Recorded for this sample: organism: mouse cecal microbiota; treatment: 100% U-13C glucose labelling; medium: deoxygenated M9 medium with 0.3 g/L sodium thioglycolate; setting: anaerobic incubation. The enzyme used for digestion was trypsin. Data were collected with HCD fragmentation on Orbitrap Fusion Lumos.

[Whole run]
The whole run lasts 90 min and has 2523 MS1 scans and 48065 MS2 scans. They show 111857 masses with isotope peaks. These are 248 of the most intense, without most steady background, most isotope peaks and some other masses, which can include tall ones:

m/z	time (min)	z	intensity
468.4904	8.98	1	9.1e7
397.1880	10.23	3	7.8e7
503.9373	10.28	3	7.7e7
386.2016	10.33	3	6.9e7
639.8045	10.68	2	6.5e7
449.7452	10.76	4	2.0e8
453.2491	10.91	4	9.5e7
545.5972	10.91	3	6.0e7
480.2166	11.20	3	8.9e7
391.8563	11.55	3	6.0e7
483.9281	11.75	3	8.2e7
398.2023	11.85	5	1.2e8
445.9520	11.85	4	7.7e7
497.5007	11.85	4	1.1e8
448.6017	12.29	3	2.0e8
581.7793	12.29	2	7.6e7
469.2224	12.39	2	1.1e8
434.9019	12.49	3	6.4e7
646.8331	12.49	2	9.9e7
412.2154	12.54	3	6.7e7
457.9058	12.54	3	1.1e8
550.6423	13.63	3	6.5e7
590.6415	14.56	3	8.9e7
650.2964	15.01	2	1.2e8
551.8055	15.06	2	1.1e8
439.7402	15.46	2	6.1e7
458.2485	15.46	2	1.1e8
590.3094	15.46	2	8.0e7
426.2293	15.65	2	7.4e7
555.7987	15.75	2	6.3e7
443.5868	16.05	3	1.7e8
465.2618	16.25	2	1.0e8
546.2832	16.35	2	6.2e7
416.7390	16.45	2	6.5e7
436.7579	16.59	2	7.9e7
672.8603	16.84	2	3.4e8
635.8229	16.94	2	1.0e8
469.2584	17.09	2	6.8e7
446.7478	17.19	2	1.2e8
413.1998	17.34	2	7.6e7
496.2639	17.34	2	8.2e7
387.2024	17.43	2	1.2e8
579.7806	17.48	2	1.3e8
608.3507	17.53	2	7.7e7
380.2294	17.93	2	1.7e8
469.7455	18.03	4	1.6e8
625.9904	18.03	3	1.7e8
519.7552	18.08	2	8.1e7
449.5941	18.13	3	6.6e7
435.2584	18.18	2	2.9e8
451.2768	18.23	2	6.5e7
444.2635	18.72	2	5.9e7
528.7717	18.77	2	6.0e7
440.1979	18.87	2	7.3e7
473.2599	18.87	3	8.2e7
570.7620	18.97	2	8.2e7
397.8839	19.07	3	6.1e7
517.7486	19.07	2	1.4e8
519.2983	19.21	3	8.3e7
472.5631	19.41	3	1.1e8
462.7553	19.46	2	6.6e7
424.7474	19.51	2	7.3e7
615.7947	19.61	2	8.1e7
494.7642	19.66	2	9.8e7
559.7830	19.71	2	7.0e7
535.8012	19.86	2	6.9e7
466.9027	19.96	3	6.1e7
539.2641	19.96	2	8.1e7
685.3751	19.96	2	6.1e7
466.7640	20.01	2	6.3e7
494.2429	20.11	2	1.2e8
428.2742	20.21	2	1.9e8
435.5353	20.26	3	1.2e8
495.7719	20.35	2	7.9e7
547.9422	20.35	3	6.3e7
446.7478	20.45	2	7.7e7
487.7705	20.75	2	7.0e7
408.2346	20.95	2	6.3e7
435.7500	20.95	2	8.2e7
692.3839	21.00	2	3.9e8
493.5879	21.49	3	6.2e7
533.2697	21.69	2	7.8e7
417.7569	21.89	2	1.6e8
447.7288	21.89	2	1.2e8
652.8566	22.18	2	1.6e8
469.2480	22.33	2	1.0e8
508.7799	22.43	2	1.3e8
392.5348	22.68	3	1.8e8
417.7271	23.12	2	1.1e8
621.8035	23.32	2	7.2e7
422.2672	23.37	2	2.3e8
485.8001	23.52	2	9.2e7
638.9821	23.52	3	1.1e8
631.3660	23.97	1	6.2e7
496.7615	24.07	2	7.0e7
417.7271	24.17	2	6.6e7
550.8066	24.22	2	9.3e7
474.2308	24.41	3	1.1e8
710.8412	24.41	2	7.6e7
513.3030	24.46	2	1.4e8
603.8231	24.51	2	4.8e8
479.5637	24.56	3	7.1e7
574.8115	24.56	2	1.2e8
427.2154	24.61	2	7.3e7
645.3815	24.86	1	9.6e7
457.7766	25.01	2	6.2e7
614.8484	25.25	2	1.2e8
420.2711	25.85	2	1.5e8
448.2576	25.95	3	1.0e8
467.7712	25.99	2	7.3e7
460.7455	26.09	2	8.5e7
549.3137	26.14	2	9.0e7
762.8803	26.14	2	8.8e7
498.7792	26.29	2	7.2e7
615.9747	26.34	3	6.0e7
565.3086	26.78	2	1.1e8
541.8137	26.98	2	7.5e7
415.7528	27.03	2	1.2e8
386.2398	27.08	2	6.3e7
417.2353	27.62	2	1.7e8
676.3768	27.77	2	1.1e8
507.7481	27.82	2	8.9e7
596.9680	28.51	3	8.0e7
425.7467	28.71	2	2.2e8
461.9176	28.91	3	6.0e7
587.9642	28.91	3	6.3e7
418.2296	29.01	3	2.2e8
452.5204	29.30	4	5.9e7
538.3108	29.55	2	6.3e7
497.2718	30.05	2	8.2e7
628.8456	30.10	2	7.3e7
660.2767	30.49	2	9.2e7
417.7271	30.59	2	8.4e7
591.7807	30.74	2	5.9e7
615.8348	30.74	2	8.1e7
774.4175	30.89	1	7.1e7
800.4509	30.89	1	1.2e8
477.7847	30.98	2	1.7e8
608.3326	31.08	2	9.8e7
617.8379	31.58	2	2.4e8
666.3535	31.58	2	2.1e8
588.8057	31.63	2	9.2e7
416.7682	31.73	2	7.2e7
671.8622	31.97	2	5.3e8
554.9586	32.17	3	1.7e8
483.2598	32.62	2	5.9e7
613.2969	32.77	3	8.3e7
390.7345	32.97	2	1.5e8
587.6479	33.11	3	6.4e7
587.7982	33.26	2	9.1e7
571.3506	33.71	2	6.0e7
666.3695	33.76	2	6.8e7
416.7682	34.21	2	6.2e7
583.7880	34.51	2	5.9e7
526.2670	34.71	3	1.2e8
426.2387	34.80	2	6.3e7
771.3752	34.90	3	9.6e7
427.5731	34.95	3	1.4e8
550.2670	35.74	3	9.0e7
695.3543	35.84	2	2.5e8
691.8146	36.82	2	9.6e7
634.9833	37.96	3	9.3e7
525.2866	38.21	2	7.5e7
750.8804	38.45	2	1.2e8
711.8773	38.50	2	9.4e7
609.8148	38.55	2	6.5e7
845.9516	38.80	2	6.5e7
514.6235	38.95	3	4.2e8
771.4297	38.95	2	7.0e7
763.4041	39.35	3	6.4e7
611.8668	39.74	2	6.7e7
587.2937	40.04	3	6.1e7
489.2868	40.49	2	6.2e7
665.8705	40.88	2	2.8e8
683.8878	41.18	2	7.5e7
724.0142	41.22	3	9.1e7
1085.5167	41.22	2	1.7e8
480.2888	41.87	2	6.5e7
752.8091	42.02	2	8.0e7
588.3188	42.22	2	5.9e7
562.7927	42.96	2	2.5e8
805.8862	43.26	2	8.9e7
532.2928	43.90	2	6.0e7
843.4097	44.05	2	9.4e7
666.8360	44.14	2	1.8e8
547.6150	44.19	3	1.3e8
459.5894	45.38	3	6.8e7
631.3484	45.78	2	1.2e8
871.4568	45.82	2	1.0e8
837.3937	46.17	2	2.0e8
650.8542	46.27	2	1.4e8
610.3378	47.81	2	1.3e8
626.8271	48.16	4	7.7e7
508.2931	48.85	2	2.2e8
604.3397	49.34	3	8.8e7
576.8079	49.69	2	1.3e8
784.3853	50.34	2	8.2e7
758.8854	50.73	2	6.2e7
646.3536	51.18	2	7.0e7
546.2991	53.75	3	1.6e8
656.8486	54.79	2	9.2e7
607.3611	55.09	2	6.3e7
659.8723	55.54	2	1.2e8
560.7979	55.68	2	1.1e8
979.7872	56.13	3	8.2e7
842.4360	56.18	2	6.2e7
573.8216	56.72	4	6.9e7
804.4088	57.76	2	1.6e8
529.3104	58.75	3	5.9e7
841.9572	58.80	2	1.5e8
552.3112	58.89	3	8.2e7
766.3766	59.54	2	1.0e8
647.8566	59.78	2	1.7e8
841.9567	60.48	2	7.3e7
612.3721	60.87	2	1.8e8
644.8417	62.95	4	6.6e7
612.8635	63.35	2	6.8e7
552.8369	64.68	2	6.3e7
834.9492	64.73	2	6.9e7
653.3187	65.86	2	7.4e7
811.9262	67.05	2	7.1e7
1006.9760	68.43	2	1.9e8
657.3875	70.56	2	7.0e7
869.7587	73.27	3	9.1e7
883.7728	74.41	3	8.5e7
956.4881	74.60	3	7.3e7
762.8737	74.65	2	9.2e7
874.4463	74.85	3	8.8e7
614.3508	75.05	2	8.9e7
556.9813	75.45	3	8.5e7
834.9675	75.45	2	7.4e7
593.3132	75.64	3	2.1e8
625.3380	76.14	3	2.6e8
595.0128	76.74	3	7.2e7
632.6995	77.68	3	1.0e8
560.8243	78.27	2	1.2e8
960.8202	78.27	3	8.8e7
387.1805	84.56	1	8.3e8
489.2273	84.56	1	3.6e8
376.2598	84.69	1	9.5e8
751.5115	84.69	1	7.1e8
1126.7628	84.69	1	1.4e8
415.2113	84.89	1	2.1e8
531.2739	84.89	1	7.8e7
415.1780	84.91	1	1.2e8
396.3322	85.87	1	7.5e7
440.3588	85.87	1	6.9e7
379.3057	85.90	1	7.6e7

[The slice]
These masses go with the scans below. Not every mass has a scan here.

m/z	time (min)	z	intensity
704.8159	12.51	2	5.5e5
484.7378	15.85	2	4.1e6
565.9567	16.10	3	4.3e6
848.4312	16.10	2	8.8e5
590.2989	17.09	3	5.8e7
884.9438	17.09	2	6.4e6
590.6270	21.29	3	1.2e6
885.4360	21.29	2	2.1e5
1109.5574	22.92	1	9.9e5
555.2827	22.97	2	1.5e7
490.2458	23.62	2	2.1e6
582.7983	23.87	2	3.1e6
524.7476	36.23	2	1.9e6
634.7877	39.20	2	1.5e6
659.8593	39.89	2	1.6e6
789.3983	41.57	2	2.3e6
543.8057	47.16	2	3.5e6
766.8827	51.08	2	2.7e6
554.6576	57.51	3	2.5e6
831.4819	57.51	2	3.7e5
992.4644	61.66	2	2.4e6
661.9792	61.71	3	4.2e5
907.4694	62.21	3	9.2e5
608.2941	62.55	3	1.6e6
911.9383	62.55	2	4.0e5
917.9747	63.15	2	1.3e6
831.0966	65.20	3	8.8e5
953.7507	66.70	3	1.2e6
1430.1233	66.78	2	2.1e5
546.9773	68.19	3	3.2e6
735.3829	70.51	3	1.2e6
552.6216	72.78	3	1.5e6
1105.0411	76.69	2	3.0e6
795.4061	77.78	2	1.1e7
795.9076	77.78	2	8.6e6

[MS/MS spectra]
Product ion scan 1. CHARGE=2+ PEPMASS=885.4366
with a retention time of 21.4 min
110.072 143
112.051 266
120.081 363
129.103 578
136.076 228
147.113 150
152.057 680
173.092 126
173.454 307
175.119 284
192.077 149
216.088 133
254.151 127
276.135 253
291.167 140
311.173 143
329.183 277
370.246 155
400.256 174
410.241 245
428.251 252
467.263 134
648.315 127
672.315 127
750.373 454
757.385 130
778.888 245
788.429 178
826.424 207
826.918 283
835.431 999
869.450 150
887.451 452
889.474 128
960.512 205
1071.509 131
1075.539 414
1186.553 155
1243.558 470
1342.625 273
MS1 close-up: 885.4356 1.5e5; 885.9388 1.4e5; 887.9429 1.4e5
Fragment matches:
H immonium 110.072
y1-H2O 129.103
y1 147.113
b2 173.092
b3-H2O 254.151
y3 291.167
b4-H2O 311.173
b4 329.183
a5 400.256
b5-H2O 410.241
b5 428.251
y8 869.450
y10 1071.509
y12 1243.558
y13 1342.625
Peptide: ATVGVVGN[Deamidated]SDHALEQSGK (prob. 0.98)

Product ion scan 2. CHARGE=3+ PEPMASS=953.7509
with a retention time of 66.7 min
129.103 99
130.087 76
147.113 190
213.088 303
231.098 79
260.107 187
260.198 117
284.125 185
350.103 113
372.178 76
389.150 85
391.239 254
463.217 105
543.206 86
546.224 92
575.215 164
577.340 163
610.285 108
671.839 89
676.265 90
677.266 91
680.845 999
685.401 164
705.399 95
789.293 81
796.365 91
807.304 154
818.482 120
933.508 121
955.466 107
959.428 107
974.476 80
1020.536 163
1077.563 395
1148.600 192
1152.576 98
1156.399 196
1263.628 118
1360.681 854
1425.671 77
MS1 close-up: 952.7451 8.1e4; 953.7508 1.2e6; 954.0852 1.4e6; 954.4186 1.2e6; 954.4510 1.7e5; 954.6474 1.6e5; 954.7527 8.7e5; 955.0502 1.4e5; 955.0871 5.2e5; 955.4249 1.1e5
Fragment matches:
y1-H2O 129.103
y1-NH3 130.087
y1 147.113
internal PD 213.088
internal ET 231.098
b2 260.107
y2 260.198
internal PDA 284.125
internal SM[Oxidation]D 350.103
b3 389.150
y3 391.239
internal PDAGSD 543.206
b5 575.215
y5 577.340
y13-H2O^2+ 671.839
b6 676.265
y13^2+ 680.845
y6 705.399
b7-H2O 789.293
b7 807.304
y7 818.482
y8 933.508
y9 1020.536
y10 1077.563
y11 1148.600
b10 1156.399
y12 1263.628
y13 1360.681
Peptide: VC[Carbamidomethyl]EGETMSM[Oxidation]DLTEPDAGSDLQSVMLK (prob. 0.95)

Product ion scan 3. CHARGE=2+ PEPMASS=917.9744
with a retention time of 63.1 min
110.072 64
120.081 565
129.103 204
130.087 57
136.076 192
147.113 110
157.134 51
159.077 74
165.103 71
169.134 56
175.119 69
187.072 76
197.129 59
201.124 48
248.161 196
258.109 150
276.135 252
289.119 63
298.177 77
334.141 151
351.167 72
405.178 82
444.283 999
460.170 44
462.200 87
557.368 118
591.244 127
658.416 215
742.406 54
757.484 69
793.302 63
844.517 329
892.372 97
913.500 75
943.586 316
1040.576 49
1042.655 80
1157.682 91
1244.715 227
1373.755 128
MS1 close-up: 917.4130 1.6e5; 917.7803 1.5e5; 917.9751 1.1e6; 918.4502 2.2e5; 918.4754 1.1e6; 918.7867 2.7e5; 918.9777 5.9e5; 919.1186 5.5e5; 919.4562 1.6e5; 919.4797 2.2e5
Fragment matches:
F immonium 120.081
y1-H2O 129.103
y1-NH3 130.087
y1 147.113
a2 159.077
internal PV-CO 169.134
b2 187.072
internal PV 197.129
internal VT 201.124
y2 248.161
internal QE 258.109
internal FQ 276.135
internal PVT 298.177
b3 334.141
internal FQE 405.178
y4 444.283
internal QESD 460.170
b4 462.200
y5 557.368
b5 591.244
y6 658.416
y14-H2O^2+ 742.406
y7 757.484
b7 793.302
y8 844.517
b8 892.372
y9 943.586
y10 1042.655
y11 1157.682
y12 1244.715
y13 1373.755
Peptide: DAFQESDVVSVTLPVTK (prob. 0.99)

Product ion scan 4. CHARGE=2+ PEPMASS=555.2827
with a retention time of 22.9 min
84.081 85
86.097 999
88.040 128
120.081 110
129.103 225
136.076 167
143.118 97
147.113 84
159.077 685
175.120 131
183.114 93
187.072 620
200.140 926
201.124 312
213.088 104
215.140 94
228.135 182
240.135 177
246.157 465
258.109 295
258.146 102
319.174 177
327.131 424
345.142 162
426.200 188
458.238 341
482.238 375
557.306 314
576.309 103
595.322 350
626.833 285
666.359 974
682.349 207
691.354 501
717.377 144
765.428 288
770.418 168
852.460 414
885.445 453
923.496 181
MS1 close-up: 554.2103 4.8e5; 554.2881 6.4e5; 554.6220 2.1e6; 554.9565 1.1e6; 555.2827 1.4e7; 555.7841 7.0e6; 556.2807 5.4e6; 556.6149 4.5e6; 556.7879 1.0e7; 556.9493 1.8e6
Fragment matches:
L/I immonium 86.097
a1 88.040
Y immonium 136.076
a2 159.077
y1 175.120
b2 187.072
internal ASV-H2O 240.135
b3 258.109
internal ASV 258.146
y3 319.174
b4-H2O 327.131
b4 345.142
b5-H2O 426.200
y4 482.238
y5 595.322
y6 666.359
y7 765.428
y8 852.460
y9 923.496
Peptide: DAASVAIYGSR (prob. 0.99)

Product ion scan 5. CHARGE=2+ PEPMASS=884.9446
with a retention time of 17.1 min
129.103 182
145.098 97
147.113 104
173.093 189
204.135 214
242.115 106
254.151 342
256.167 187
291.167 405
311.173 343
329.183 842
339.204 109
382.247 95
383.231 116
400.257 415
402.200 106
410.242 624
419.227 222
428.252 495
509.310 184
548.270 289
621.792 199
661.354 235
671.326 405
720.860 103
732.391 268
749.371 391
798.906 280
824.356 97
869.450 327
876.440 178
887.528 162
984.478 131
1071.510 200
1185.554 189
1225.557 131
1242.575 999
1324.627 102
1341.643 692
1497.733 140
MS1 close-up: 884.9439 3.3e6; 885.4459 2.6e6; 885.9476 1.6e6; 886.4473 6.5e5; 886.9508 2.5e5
Against scan 1, this peptide measures about 0.98 Da lighter. Shared peaks include that scan's b2, b4, b5, y1, y3, y8 and y10. Moved by the same mass: that scan's y12 to 1242.575, y13 to 1341.643.
Fragment matches:
y1-H2O 129.103
a2 145.098
y1 147.113
b2 173.093
y2 204.135
b3-H2O 254.151
internal VGV 256.167
y3 291.167
b4-H2O 311.173
b4 329.183
a5 400.257
y4-NH3 402.200
b5-H2O 410.242
y4 419.227
b5 428.252
b6-H2O 509.310
y5 548.270
y12^2+ 621.792
y6 661.354
y13^2+ 671.326
y14^2+ 720.860
y7 732.391
y15^2+ 749.371
y16^2+ 798.906
y8 869.450
precursor-NH3^2+ 876.440
y9 984.478
y10 1071.510
y11 1185.554
y12-NH3 1225.557
y12 1242.575
y13-NH3 1324.627
y13 1341.643
y15 1497.733
Peptide: ATVGVVGNSDHALEQSGK (prob. 0.99)

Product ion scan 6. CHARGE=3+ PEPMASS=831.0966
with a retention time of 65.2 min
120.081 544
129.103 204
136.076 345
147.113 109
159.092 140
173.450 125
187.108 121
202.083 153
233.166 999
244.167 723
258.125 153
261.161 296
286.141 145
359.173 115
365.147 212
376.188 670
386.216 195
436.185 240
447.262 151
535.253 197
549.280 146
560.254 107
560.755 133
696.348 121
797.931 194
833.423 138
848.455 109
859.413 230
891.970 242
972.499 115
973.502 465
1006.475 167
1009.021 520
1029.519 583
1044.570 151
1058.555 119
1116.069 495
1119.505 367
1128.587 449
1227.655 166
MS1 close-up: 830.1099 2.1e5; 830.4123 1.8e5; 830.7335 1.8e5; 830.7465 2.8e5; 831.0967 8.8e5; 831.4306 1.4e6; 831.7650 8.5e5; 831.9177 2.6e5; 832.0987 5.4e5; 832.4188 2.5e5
Fragment matches:
F immonium 120.081
y1-H2O 129.103
Y immonium 136.076
y1 147.113
a2 233.166
y2 244.167
b2 261.161
internal DVA 286.141
b3 376.188
y13^2+ 797.931
y14^2+ 848.455
y15^2+ 891.970
y16^2+ 973.502
y17^2+ 1009.021
y18^2+ 1058.555
y19^2+ 1116.069
Peptide: FIDVAYSTPNYLKEYQTTIPK (prob. 0.90)
Likely co-fragmented peptide: SNYAVVGLYFYPNR (2+, m/z 831.92): b2 202.083, b3 365.147, y3 386.216, b4 436.185, b5 535.253, y4 549.280, y5 696.348, y6 859.413, y7 972.499, y8 1029.519, y9 1128.587, y10 1227.655

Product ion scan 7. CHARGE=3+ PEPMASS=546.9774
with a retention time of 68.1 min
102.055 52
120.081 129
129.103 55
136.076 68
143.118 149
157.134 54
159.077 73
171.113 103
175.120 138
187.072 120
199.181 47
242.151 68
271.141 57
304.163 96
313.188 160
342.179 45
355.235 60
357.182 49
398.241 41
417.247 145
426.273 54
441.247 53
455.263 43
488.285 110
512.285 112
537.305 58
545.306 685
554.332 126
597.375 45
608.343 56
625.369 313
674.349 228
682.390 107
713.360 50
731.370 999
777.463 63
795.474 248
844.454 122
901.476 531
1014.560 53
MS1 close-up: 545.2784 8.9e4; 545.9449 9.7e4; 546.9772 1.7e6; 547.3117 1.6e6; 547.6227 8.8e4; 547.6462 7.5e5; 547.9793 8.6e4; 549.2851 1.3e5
Fragment matches:
E immonium 102.055
a2 143.118
internal GE-CO 159.077
b2 171.113
y1 175.120
internal GE 187.072
internal GIA 242.151
internal AAQ 271.141
y2 304.163
internal QAL 313.188
internal AAQA 342.179
b4 355.235
y7-H2O^2+ 357.182
y3 417.247
b5 426.273
y4 488.285
b6-NH3 537.305
y5 545.306
b6 554.332
a7 597.375
b7-NH3 608.343
b7 625.369
y6 674.349
y7-H2O 713.360
y7 731.370
b9-H2O 777.463
b9 795.474
y8 844.454
y9 901.476
y10 1014.560
Peptide: IGIAAQALGIGEGALER (prob. 0.75)

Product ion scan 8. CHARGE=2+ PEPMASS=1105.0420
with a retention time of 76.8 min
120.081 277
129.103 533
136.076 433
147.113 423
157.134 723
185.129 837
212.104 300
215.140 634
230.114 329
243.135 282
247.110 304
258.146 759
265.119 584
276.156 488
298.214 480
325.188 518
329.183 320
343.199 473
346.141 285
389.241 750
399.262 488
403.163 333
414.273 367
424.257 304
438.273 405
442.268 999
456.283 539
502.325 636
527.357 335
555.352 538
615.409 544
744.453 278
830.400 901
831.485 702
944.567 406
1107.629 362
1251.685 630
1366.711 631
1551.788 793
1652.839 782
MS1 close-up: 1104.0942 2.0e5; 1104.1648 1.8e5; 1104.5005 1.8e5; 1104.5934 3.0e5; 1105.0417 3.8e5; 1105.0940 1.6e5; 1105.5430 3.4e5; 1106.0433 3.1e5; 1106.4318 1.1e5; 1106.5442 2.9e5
Fragment matches:
F immonium 120.081
y1-H2O 129.103
y1 147.113
y9-NH3 830.400
y15 1551.788
Peptide: TALDAWTQSFLQTEGIADGGK (prob. 0.60)

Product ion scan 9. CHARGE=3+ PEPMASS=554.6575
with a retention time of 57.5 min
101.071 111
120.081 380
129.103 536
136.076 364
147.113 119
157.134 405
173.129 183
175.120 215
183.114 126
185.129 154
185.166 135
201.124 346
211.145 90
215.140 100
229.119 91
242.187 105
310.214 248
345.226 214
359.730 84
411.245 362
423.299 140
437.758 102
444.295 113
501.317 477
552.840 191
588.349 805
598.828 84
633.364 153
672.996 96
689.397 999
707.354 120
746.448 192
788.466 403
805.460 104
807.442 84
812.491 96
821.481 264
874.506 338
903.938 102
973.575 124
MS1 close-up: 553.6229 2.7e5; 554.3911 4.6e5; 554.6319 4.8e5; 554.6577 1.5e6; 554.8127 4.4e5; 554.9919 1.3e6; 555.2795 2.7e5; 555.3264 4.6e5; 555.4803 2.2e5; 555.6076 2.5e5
Fragment matches:
Q immonium 101.071
Y immonium 136.076
internal VT-CO 173.129
y1 175.120
internal VT-H2O 183.114
internal VT 201.124
internal LD 229.119
b2 242.187
y3 345.226
b7^2+ 437.758
y4 444.295
y5 501.317
y6 588.349
b5 633.364
y7 689.397
b6 746.448
y8 788.466
b7 874.506
b8 973.575
Peptide: IKLDYLQVTSGVGLR (prob. 0.99)

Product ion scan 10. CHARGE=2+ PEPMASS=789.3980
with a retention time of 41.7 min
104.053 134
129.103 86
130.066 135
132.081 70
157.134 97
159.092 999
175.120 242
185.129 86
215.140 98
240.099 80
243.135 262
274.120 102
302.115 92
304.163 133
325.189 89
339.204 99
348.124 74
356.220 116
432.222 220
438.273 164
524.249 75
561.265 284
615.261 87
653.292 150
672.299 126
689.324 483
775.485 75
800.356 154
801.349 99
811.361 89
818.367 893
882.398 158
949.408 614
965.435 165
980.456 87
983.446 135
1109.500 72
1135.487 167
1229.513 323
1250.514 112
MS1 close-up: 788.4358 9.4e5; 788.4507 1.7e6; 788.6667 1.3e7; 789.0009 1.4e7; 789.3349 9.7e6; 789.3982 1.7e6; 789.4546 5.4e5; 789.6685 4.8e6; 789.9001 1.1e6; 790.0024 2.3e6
Fragment matches:
y1-H2O 129.103
a2 215.140
b2 243.135
b3 356.220
y10 980.456
y11 1109.500
Peptide: IELLEGTSDDSAISK (prob. 0.75)

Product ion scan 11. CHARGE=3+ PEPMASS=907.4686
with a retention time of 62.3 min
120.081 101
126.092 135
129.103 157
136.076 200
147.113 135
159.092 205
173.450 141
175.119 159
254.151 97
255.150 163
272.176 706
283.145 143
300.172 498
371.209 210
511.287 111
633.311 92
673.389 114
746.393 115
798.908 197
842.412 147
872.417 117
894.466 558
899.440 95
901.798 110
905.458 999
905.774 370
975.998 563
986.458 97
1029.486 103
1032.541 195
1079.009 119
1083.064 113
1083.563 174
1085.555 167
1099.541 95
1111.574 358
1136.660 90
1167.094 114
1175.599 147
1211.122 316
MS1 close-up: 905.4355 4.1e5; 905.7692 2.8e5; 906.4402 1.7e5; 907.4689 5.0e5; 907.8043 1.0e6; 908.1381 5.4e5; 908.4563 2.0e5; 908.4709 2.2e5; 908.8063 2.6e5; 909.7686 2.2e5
Fragment matches:
y1-H2O 129.103
Y immonium 136.076
y1 147.113
W immonium 159.092
a2 272.176
b2 300.172
b3 371.209
y7 673.389
y17^2+ 894.466
precursor-NH3^3+ 901.798
y18^2+ 975.998
y19^2+ 1032.541
y20^2+ 1083.064
y20^2+ 13C 1083.563
y21^2+ 1111.574
y22-NH3^2+ 1167.094
y22^2+ 1175.599
y23^2+ 1211.122
Peptide: WLAQGTIYPDVIESC[Carbamidomethyl]SVKGPSATIK (prob. 0.90)

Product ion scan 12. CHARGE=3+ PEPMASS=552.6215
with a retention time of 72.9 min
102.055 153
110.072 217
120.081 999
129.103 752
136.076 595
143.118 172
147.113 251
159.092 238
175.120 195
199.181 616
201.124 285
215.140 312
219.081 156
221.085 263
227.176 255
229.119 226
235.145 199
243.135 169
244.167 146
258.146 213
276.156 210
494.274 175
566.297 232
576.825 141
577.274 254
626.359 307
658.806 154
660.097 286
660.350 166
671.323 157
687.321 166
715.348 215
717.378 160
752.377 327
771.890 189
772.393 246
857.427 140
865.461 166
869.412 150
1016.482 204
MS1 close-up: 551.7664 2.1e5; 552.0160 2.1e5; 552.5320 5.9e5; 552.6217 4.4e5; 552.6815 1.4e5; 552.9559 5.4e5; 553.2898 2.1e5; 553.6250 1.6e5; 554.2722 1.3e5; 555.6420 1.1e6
Fragment matches:
E immonium 102.055
H immonium 110.072
F immonium 120.081
y1-H2O 129.103
Y immonium 136.076
y1 147.113
a2 199.181
b2 227.176
y2-H2O 258.146
y2 276.156
y9^2+ 577.274
y10^2+ 658.806
y11^2+ 715.348
y12^2+ 771.890
y12^2+ 13C 772.393
y7 869.412
y8 1016.482
Peptide: ILIYHFMLFSDEK (prob. 0.99)

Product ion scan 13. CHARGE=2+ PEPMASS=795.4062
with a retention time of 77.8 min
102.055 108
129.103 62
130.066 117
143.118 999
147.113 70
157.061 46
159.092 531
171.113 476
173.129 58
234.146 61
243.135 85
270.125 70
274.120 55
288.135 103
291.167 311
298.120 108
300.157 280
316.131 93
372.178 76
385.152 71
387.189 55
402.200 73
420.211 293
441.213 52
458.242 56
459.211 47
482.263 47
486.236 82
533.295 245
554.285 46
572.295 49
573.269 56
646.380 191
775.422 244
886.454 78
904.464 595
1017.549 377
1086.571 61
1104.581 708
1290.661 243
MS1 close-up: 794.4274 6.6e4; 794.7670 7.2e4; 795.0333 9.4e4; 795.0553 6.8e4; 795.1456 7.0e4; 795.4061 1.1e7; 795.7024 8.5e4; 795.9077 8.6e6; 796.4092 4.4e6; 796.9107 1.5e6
Fragment matches:
E immonium 102.055
y1-H2O 129.103
a2 143.118
y1 147.113
W immonium 159.092
b2 171.113
y2 234.146
internal LE 243.135
internal WS 274.120
internal EW-CO 288.135
y3 291.167
internal EW-H2O 298.120
b3 300.157
internal EW 316.131
internal IEE 372.178
internal LEGS 387.189
y4-H2O 402.200
y4 420.211
a4 458.242
internal SIEE 459.211
b4 486.236
y5 533.295
b5 573.269
y6 646.380
y7 775.422
y8-H2O 886.454
y8 904.464
y9 1017.549
y10-H2O 1086.571
y10 1104.581
y11 1290.661
Peptide: GLEWSIEELLEGSK (prob. 0.99)

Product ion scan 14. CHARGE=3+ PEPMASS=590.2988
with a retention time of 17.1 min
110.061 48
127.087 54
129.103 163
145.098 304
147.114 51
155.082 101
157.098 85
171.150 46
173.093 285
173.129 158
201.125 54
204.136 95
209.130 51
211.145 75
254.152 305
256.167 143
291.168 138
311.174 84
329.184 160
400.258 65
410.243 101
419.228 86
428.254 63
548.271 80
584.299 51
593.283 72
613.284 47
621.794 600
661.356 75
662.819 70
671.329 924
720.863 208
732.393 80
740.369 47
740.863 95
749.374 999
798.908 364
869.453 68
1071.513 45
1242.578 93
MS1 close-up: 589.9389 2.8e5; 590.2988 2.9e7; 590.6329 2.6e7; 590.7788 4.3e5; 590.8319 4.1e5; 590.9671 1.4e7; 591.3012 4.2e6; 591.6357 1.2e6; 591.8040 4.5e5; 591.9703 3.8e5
Same neutral mass as scan 5, in a different charge state and at about the same time. Shared peaks include that scan's y8, y10, y12, y12^2+, y13^2+, y14^2+, y15^2+ and y16^2+.
Fragment matches:
y1-H2O 129.103
a2 145.098
y1 147.114
b2-H2O 155.082
internal VG 157.098
b2 173.093
internal TV-CO 173.129
internal TV 201.125
y2 204.136
b3-H2O 254.152
internal VGV 256.167
y3 291.168
b4-H2O 311.174
b4 329.184
a5 400.258
b5-H2O 410.243
y4 419.228
b5 428.254
y5 548.271
precursor-H2O^3+ 584.299
y11^2+ 593.283
y12-NH3^2+ 613.284
y12^2+ 621.794
y6 661.356
y13-NH3^2+ 662.819
y13^2+ 671.329
y14^2+ 720.863
y7 732.393
y15-H2O^2+ 740.369
y15-NH3^2+ 740.863
y15^2+ 749.374
y16^2+ 798.908
y8 869.453
y10 1071.513
y12 1242.578
Peptide: ATVGVVGNSDHALEQSGK (prob. 0.99)

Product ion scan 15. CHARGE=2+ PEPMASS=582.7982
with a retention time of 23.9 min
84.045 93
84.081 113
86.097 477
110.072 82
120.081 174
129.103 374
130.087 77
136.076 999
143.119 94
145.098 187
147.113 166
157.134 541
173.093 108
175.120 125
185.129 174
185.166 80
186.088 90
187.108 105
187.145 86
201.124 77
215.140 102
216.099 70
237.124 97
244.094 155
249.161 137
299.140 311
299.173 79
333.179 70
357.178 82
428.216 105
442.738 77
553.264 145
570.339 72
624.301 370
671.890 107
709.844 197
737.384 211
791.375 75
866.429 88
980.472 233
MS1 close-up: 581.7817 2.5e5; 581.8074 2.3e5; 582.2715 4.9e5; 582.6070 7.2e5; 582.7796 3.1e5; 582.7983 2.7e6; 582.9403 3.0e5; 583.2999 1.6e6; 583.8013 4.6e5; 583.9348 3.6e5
Fragment matches:
E-H2O immonium 84.045
K-NH3 immonium 84.081
L/I immonium 86.097
y1-H2O 129.103
y1-NH3 130.087
Y immonium 136.076
y1 147.113
a2 157.134
b2 185.129
internal NE-CO 216.099
internal NE 244.094
b3 299.173
y3 333.179
internal LNE 357.178
b4 428.216
y5 553.264
y6 624.301
y7 737.384
y8 866.429
y9 980.472
Peptide: ALNEIAGYGEK (prob. 0.99)

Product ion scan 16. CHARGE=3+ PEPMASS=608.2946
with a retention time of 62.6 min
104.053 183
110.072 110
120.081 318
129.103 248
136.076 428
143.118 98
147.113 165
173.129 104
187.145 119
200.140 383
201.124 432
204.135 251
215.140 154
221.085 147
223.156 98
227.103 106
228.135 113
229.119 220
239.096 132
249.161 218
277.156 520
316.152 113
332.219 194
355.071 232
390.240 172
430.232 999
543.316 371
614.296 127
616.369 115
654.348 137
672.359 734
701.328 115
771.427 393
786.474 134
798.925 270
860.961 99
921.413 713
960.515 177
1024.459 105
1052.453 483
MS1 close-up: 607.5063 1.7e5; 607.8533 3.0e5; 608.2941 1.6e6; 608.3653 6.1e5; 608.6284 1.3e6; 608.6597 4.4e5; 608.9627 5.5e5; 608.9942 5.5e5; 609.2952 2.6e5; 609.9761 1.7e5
Fragment matches:
M immonium 104.053
H immonium 110.072
F immonium 120.081
y1-H2O 129.103
Y immonium 136.076
y1 147.113
internal LT-CO 187.145
a2 201.124
y2 204.135
internal LT 215.140
internal PE 227.103
b2 229.119
y3-NH3 316.152
y4 430.232
y5 543.316
b5 614.296
y6-H2O 654.348
y6 672.359
b6 701.328
y7 771.427
b8 921.413
a9 1024.459
b9 1052.453
Peptide: DLTHFSYGMVELPEGK (prob. 0.99)

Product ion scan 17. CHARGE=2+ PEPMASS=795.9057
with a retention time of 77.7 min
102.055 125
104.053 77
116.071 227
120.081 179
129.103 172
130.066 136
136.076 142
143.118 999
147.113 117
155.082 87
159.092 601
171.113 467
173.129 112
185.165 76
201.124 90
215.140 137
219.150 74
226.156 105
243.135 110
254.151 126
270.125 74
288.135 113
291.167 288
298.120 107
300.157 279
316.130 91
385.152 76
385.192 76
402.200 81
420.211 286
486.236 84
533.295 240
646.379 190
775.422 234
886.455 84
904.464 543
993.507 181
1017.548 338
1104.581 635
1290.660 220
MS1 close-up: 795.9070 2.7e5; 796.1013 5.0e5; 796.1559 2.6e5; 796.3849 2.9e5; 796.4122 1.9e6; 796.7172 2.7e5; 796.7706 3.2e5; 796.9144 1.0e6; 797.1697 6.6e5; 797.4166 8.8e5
Fragment matches:
E immonium 102.055
y1-H2O 129.103
a2 143.118
y1 147.113
W immonium 159.092
b2 171.113
internal SI-CO 173.129
internal SI 201.124
internal LE-CO 215.140
internal LE 243.135
internal EW-CO 288.135
y3 291.167
internal EW-H2O 298.120
b3 300.157
internal EW 316.130
y4-H2O 402.200
y4 420.211
b4 486.236
y5 533.295
y6 646.379
y7 775.422
y8-H2O 886.455
y8 904.464
y9 1017.548
y10 1104.581
y11 1290.660
Peptide: GLEWSIEELLEGSK selected as M+1 (prob. 0.99)

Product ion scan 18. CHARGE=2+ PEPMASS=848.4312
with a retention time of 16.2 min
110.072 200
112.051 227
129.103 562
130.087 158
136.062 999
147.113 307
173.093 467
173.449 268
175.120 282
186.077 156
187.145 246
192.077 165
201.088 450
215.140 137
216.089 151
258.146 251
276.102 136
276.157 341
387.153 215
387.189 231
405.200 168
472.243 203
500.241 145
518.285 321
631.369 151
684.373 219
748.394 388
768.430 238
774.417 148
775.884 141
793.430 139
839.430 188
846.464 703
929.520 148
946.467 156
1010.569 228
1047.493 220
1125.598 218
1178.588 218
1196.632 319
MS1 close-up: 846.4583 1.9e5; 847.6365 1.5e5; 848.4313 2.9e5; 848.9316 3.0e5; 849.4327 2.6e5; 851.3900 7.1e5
Fragment matches:
H immonium 110.072
y1-H2O 129.103
y1-NH3 130.087
y1 147.113
a2 173.093
b2 201.088
y2-H2O 258.146
y2 276.157
b4 387.153
y3-H2O 387.189
y3 405.200
a5 472.243
b5 500.241
y4 518.285
y5 631.369
y13^2+ 748.394
y6 768.430
precursor-H2O^2+ 839.430
y8 1010.569
b10-H2O 1047.493
y9 1125.598
b11 1178.588
y10 1196.632
Peptide: AEEGLADNKHILEEK (prob. 0.99)

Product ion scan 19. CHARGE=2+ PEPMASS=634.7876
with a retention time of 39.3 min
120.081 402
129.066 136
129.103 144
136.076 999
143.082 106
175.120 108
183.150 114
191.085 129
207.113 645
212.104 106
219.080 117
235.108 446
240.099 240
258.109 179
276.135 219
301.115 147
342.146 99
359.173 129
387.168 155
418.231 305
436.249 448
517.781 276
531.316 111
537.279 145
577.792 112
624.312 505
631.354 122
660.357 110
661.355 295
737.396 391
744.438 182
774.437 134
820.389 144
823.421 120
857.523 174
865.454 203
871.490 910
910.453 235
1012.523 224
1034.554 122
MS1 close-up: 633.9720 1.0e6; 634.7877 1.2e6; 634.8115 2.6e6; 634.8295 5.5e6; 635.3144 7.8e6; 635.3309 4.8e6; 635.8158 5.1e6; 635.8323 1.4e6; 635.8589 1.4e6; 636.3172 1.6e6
Fragment matches: -
Peptide: unassigned
Several fragments fit a peptide of similar m/z: EQFQLSSFQR (2+, m/z 635.31): y1 175.120, b2 258.109, y4 537.279, y5 624.312, y6 737.396, b7 820.389, y7 865.454, y8 1012.523

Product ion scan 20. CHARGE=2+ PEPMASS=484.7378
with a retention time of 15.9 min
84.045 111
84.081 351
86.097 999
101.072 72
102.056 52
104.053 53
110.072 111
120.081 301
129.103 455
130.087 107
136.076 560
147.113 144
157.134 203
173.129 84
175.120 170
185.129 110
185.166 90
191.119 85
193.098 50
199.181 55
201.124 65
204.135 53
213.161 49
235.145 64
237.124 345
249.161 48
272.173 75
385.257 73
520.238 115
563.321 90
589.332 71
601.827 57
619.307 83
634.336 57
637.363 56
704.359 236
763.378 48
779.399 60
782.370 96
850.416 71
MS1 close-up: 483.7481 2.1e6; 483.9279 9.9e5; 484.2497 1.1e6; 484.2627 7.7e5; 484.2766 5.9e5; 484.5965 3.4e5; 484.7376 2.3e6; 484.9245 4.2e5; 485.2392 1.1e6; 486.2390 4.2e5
Fragment matches:
L/I immonium 86.097
Y immonium 136.076
y1 175.120
a2 237.124
y5 589.332
y6 704.359
Peptide: TYDSDVIR (prob. 0.90)

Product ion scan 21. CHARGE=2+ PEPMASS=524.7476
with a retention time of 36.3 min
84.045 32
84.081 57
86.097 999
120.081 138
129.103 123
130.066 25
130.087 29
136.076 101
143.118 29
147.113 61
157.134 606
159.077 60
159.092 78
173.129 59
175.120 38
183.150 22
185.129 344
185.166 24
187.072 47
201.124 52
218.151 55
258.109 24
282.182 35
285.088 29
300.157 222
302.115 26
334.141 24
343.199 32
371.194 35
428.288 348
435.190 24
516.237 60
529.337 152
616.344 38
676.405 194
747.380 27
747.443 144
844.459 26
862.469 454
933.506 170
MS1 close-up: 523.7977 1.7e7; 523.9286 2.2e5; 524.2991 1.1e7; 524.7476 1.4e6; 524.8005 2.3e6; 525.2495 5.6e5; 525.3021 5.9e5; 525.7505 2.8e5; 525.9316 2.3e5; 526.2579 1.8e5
Fragment matches:
E-H2O immonium 84.045
L/I immonium 86.097
W immonium 159.092
y1 175.120
y5-NH3^2+ 300.157
b2 302.115
precursor-NH3^2+ 516.237
y5 616.344
y6 747.380
Peptide: WDMAEQLR (prob. 0.90)
Likely co-fragmented peptide: LADAFTPLAK (2+, m/z 523.80): y1 147.113, b2 185.129, y2 218.151, b4 371.194, y4 428.288, y5 529.337, y6 676.405, y7 747.443, y8 862.469, y9 933.506

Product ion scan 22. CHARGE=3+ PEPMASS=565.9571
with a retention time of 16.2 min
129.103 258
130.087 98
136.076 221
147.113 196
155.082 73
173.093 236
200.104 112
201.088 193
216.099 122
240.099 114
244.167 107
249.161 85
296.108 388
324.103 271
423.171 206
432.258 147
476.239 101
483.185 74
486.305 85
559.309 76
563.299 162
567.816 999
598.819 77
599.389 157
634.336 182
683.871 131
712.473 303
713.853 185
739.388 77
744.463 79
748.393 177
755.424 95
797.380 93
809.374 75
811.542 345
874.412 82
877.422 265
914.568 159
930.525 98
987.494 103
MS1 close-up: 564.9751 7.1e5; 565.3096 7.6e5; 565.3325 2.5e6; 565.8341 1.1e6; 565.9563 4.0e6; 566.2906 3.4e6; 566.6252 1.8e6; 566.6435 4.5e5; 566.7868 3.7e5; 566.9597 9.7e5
Same neutral mass as scan 18, at another charge and at about the same time. Recurring here: scan 18's b2, y1 and y13^2+.
Fragment matches:
y1-H2O 129.103
y1-NH3 130.087
y1 147.113
a2 173.093
b2 201.088
y9^2+ 563.299
y10^2+ 598.819
y12^2+ 683.871
y13-H2O^2+ 739.388
y13^2+ 748.393
Peptide: AEEGLADNKHILEEK (prob. 0.90)

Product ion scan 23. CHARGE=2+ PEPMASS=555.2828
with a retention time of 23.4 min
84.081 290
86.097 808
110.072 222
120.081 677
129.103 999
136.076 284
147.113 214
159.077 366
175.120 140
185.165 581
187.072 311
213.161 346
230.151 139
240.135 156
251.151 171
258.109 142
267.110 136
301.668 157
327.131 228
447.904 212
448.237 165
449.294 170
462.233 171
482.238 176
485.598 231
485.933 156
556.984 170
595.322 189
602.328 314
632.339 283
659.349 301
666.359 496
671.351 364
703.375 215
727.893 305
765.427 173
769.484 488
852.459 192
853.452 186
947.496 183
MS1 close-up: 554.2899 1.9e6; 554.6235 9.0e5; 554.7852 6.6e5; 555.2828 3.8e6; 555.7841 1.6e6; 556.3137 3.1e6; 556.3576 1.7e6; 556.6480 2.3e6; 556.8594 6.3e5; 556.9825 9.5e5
Same precursor as scan 4 and at about the same time. The peaks in common include scan 4's b2, b3, y1, y4, y5, y6, y7 and y8.
Fragment matches:
L/I immonium 86.097
Y immonium 136.076
a2 159.077
y1 175.120
b2 187.072
b3 258.109
b4-H2O 327.131
y4 482.238
y5 595.322
y6 666.359
y7 765.427
y8 852.459
Peptide: DAASVAIYGSR (prob. 0.99)

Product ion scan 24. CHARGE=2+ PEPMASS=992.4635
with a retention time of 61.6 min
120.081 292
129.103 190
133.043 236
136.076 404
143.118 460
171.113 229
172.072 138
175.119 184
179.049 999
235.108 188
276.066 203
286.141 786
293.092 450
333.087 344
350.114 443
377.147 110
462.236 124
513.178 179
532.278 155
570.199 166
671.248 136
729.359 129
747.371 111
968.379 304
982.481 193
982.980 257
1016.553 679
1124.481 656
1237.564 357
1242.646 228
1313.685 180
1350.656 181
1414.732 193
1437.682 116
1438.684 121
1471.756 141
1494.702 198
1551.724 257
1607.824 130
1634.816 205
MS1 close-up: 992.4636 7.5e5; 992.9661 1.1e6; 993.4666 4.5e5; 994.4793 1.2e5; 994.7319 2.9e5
Fragment matches:
F immonium 120.081
C(cam) immonium 133.043
Y immonium 136.076
a2 143.118
b2 171.113
internal GN 172.072
y1 179.049
y2-NH3 276.066
b3 286.141
y2 293.092
y3-NH3 333.087
y3 350.114
internal DFGG 377.147
y4 513.178
y5 570.199
y6 671.248
b8-H2O 729.359
b8 747.371
y9 968.379
b10 1016.553
y10 1124.481
y11 1237.564
b12 1242.646
b13 1313.685
y12 1350.656
b14 1414.732
y13 1437.682
y13 13C 1438.684
b15 1471.756
y14 1494.702
y15 1551.724
b16 1634.816
Peptide: GLDFGGSLIRPEATGYGNC[Carbamidomethyl] (prob. 0.99)

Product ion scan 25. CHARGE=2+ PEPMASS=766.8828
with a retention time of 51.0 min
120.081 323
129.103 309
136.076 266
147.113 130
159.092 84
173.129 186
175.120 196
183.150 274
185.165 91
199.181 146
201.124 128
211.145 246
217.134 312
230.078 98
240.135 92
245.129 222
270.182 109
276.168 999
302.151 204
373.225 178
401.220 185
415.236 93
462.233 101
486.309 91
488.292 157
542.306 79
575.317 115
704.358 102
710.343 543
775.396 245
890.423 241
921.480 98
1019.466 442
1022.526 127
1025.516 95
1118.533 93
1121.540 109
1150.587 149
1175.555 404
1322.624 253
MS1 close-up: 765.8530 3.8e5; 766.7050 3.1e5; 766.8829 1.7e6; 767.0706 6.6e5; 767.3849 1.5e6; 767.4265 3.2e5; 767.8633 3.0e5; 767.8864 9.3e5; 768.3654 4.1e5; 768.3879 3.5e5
Fragment matches:
F immonium 120.081
y1 175.120
a2 183.150
b2 211.145
internal PF-CO 217.134
internal PF 245.129
y2 276.168
internal PFG 302.151
internal PFGV 401.220
b4 415.236
y4 462.233
y5 575.317
y6 704.358
y13^2+ 710.343
y7 775.396
y8 890.423
y9 1019.466
y10 1118.533
y11 1175.555
y12 1322.624
Peptide: IPFGVEDAEIADTR (prob. 0.99)

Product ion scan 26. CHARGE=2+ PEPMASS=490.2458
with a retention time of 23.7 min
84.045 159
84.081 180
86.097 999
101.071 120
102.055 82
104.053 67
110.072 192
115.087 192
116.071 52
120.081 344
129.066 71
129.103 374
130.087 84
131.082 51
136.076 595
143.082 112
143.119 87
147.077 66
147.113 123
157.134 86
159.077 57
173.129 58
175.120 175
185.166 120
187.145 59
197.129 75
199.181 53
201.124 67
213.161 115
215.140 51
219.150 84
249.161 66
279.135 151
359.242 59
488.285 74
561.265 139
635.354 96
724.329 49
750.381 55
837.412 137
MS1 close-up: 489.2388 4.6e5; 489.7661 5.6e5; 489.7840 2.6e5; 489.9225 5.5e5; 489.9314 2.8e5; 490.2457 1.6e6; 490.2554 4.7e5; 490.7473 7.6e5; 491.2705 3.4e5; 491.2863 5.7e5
Fragment matches:
E-H2O immonium 84.045
L/I immonium 86.097
E immonium 102.055
a2 115.087
F immonium 120.081
b2 143.082
y1 175.120
y3 359.242
y4 488.285
y5 635.354
y6 750.381
y7 837.412
Peptide: AASDFEALR (prob. 0.99)

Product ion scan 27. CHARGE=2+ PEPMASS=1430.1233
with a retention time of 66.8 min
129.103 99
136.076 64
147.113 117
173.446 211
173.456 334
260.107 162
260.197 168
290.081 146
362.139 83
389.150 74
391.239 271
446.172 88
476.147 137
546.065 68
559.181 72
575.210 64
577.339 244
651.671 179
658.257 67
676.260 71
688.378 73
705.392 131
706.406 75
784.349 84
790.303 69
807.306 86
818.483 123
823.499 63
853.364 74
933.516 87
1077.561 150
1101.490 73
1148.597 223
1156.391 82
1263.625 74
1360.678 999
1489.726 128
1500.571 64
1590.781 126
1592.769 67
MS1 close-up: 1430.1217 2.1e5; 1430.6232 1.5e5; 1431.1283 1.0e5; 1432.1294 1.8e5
Same neutral mass as scan 2, in a different charge state and at about the same time. Shared peaks include scan 2's y5, y6, y7, y8, y10, y11, y12 and y13.
Fragment matches:
y1-H2O 129.103
y1 147.113
b2 260.107
y2 260.197
internal C[Carbamidomethyl]E 290.081
internal ETM 362.139
b3 389.150
y3 391.239
b4 446.172
internal C[Carbamidomethyl]EGE 476.147
b5 575.210
y5 577.339
b6-H2O 658.257
b6 676.260
y6-NH3 688.378
y6 705.392
b7 807.306
y7 818.483
y8 933.516
y10 1077.561
y11 1148.597
b10 1156.391
y12 1263.625
y13 1360.678
y14 1489.726
y15 1590.781
Peptide: VC[Carbamidomethyl]EGETMSM[Oxidation]DLTEPDAGSDLQSVMLK (prob. 0.95) / VC[Carbamidomethyl]EGETM[Oxidation]SMDLTEPDAGSDLQSVMLK (prob. 0.05)

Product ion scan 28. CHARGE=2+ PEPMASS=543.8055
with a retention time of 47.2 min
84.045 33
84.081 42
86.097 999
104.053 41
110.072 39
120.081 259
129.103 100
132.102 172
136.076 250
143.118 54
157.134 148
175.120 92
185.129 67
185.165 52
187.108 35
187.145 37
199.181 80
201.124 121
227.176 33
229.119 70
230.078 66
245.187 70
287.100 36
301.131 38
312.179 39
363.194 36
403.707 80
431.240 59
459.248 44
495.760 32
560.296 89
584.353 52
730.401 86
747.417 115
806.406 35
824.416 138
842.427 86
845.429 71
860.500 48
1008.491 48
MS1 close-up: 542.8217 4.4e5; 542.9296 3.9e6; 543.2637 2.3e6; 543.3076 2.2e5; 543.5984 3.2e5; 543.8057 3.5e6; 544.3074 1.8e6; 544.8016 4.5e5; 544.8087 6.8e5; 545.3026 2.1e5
Fragment matches:
L/I immonium 86.097
y1 132.102
y2-H2O 227.176
y2 245.187
b8-H2O 824.416
b8 842.427
Peptide: SPDLNITTLL (prob. 0.60)

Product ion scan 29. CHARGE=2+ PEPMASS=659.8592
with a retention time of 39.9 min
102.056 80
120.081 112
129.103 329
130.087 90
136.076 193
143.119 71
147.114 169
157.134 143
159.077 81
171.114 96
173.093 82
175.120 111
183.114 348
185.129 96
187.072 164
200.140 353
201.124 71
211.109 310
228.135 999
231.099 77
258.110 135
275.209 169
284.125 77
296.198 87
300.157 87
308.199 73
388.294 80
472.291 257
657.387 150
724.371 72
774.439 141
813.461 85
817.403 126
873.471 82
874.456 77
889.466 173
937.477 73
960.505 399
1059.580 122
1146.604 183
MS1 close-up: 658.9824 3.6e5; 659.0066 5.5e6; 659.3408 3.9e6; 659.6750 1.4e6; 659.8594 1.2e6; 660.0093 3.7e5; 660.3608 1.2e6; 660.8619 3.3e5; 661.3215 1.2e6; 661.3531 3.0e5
Fragment matches: -
Peptide: unknown
Several fragments fit a peptide of similar m/z: LNIGEATESVADQEEIKK (3+, m/z 658.67): y1 147.114, b2 228.135, y2 275.209, y3 388.294, y6 774.439, y7 889.466, y8 960.505, y10 1146.604

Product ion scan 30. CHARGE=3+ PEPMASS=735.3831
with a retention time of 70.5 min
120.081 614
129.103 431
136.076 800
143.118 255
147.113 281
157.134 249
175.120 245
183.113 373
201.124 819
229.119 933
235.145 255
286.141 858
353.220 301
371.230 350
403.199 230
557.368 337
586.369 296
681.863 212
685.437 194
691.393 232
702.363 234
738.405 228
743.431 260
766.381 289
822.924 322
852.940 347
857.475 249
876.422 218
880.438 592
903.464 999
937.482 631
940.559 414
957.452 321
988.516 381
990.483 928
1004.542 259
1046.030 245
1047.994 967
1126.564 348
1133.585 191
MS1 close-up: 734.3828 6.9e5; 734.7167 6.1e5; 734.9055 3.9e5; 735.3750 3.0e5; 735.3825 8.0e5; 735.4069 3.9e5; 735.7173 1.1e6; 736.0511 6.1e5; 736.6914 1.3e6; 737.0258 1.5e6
Fragment matches:
y1 175.120
a2 201.124
b2 229.119
b3 286.141
internal LSAV 371.230
y13^2+ 681.863
y6 691.393
y14^2+ 738.405
y16^2+ 852.940
y17^2+ 903.464
y19^2+ 988.516
y20^2+ 1046.030
Peptide: LDGITNDLSQATNGLSAVMKR (prob. 0.90)
Likely co-fragmented peptide: KSTGFYC[Carbamidomethyl]LLEFNGEPTIVK (3+, m/z 735.04): y1 147.113, y5 557.368, y7 743.431, y8 857.475, b8 957.452, y9 1004.542, y10 1133.585

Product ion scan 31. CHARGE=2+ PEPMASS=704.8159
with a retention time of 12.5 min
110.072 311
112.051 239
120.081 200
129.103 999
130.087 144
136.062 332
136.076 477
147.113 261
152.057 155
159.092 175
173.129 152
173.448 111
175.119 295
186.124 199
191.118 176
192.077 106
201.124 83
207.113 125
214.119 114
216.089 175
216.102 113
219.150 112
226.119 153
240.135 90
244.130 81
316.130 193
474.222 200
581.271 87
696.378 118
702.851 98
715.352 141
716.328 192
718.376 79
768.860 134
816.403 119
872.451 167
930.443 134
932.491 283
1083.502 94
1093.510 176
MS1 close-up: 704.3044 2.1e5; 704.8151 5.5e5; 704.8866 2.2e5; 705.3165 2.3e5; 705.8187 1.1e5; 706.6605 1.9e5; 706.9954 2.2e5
Fragment matches:
H immonium 110.072
Y immonium 136.076
W immonium 159.092
y1 175.119
b2 316.130
y7 715.352
y8 816.403
y9 930.443
y10 1093.510
Peptide: WEYNTSGTTGHR (prob. 0.90)

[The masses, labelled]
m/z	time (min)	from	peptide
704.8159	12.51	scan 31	WEYNTSGTTGHR
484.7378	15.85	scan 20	TYDSDVIR
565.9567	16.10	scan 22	AEEGLADNKHILEEK
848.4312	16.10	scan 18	AEEGLADNKHILEEK
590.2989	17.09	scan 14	ATVGVVGNSDHALEQSGK
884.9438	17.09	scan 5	ATVGVVGNSDHALEQSGK
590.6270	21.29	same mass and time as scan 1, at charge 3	ATVGVVGN[Deamidated]SDHALEQSGK
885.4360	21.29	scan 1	ATVGVVGN[Deamidated]SDHALEQSGK
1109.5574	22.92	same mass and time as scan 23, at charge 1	DAASVAIYGSR
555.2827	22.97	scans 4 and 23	DAASVAIYGSR
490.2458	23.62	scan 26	AASDFEALR
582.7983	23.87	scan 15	ALNEIAGYGEK
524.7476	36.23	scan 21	WDMAEQLR
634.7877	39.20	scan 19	unknown
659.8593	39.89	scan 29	unknown
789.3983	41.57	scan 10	IELLEGTSDDSAISK (uncertain)
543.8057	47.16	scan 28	SPDLNITTLL (uncertain)
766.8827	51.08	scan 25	IPFGVEDAEIADTR
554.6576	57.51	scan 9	IKLDYLQVTSGVGLR
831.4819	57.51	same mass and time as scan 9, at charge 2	IKLDYLQVTSGVGLR
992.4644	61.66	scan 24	GLDFGGSLIRPEATGYGNC[Carbamidomethyl]
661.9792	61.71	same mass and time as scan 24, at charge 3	GLDFGGSLIRPEATGYGNC[Carbamidomethyl]
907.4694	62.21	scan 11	WLAQGTIYPDVIESC[Carbamidomethyl]SVKGPSATIK
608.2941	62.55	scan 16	DLTHFSYGMVELPEGK
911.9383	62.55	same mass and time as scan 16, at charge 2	DLTHFSYGMVELPEGK
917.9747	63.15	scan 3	DAFQESDVVSVTLPVTK
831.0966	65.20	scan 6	FIDVAYSTPNYLKEYQTTIPK
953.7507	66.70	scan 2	VC[Carbamidomethyl]EGETMSM[Oxidation]DLTEPDAGSDLQSVMLK
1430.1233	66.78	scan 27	VC[Carbamidomethyl]EGETMSM[Oxidation]DLTEPDAGSDLQSVMLK (site uncertain)
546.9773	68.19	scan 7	IGIAAQALGIGEGALER (uncertain)
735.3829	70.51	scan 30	LDGITNDLSQATNGLSAVMKR
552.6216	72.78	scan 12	ILIYHFMLFSDEK
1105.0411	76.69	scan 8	TALDAWTQSFLQTEGIADGGK (uncertain)
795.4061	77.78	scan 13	GLEWSIEELLEGSK
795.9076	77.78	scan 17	GLEWSIEELLEGSK selected as M+1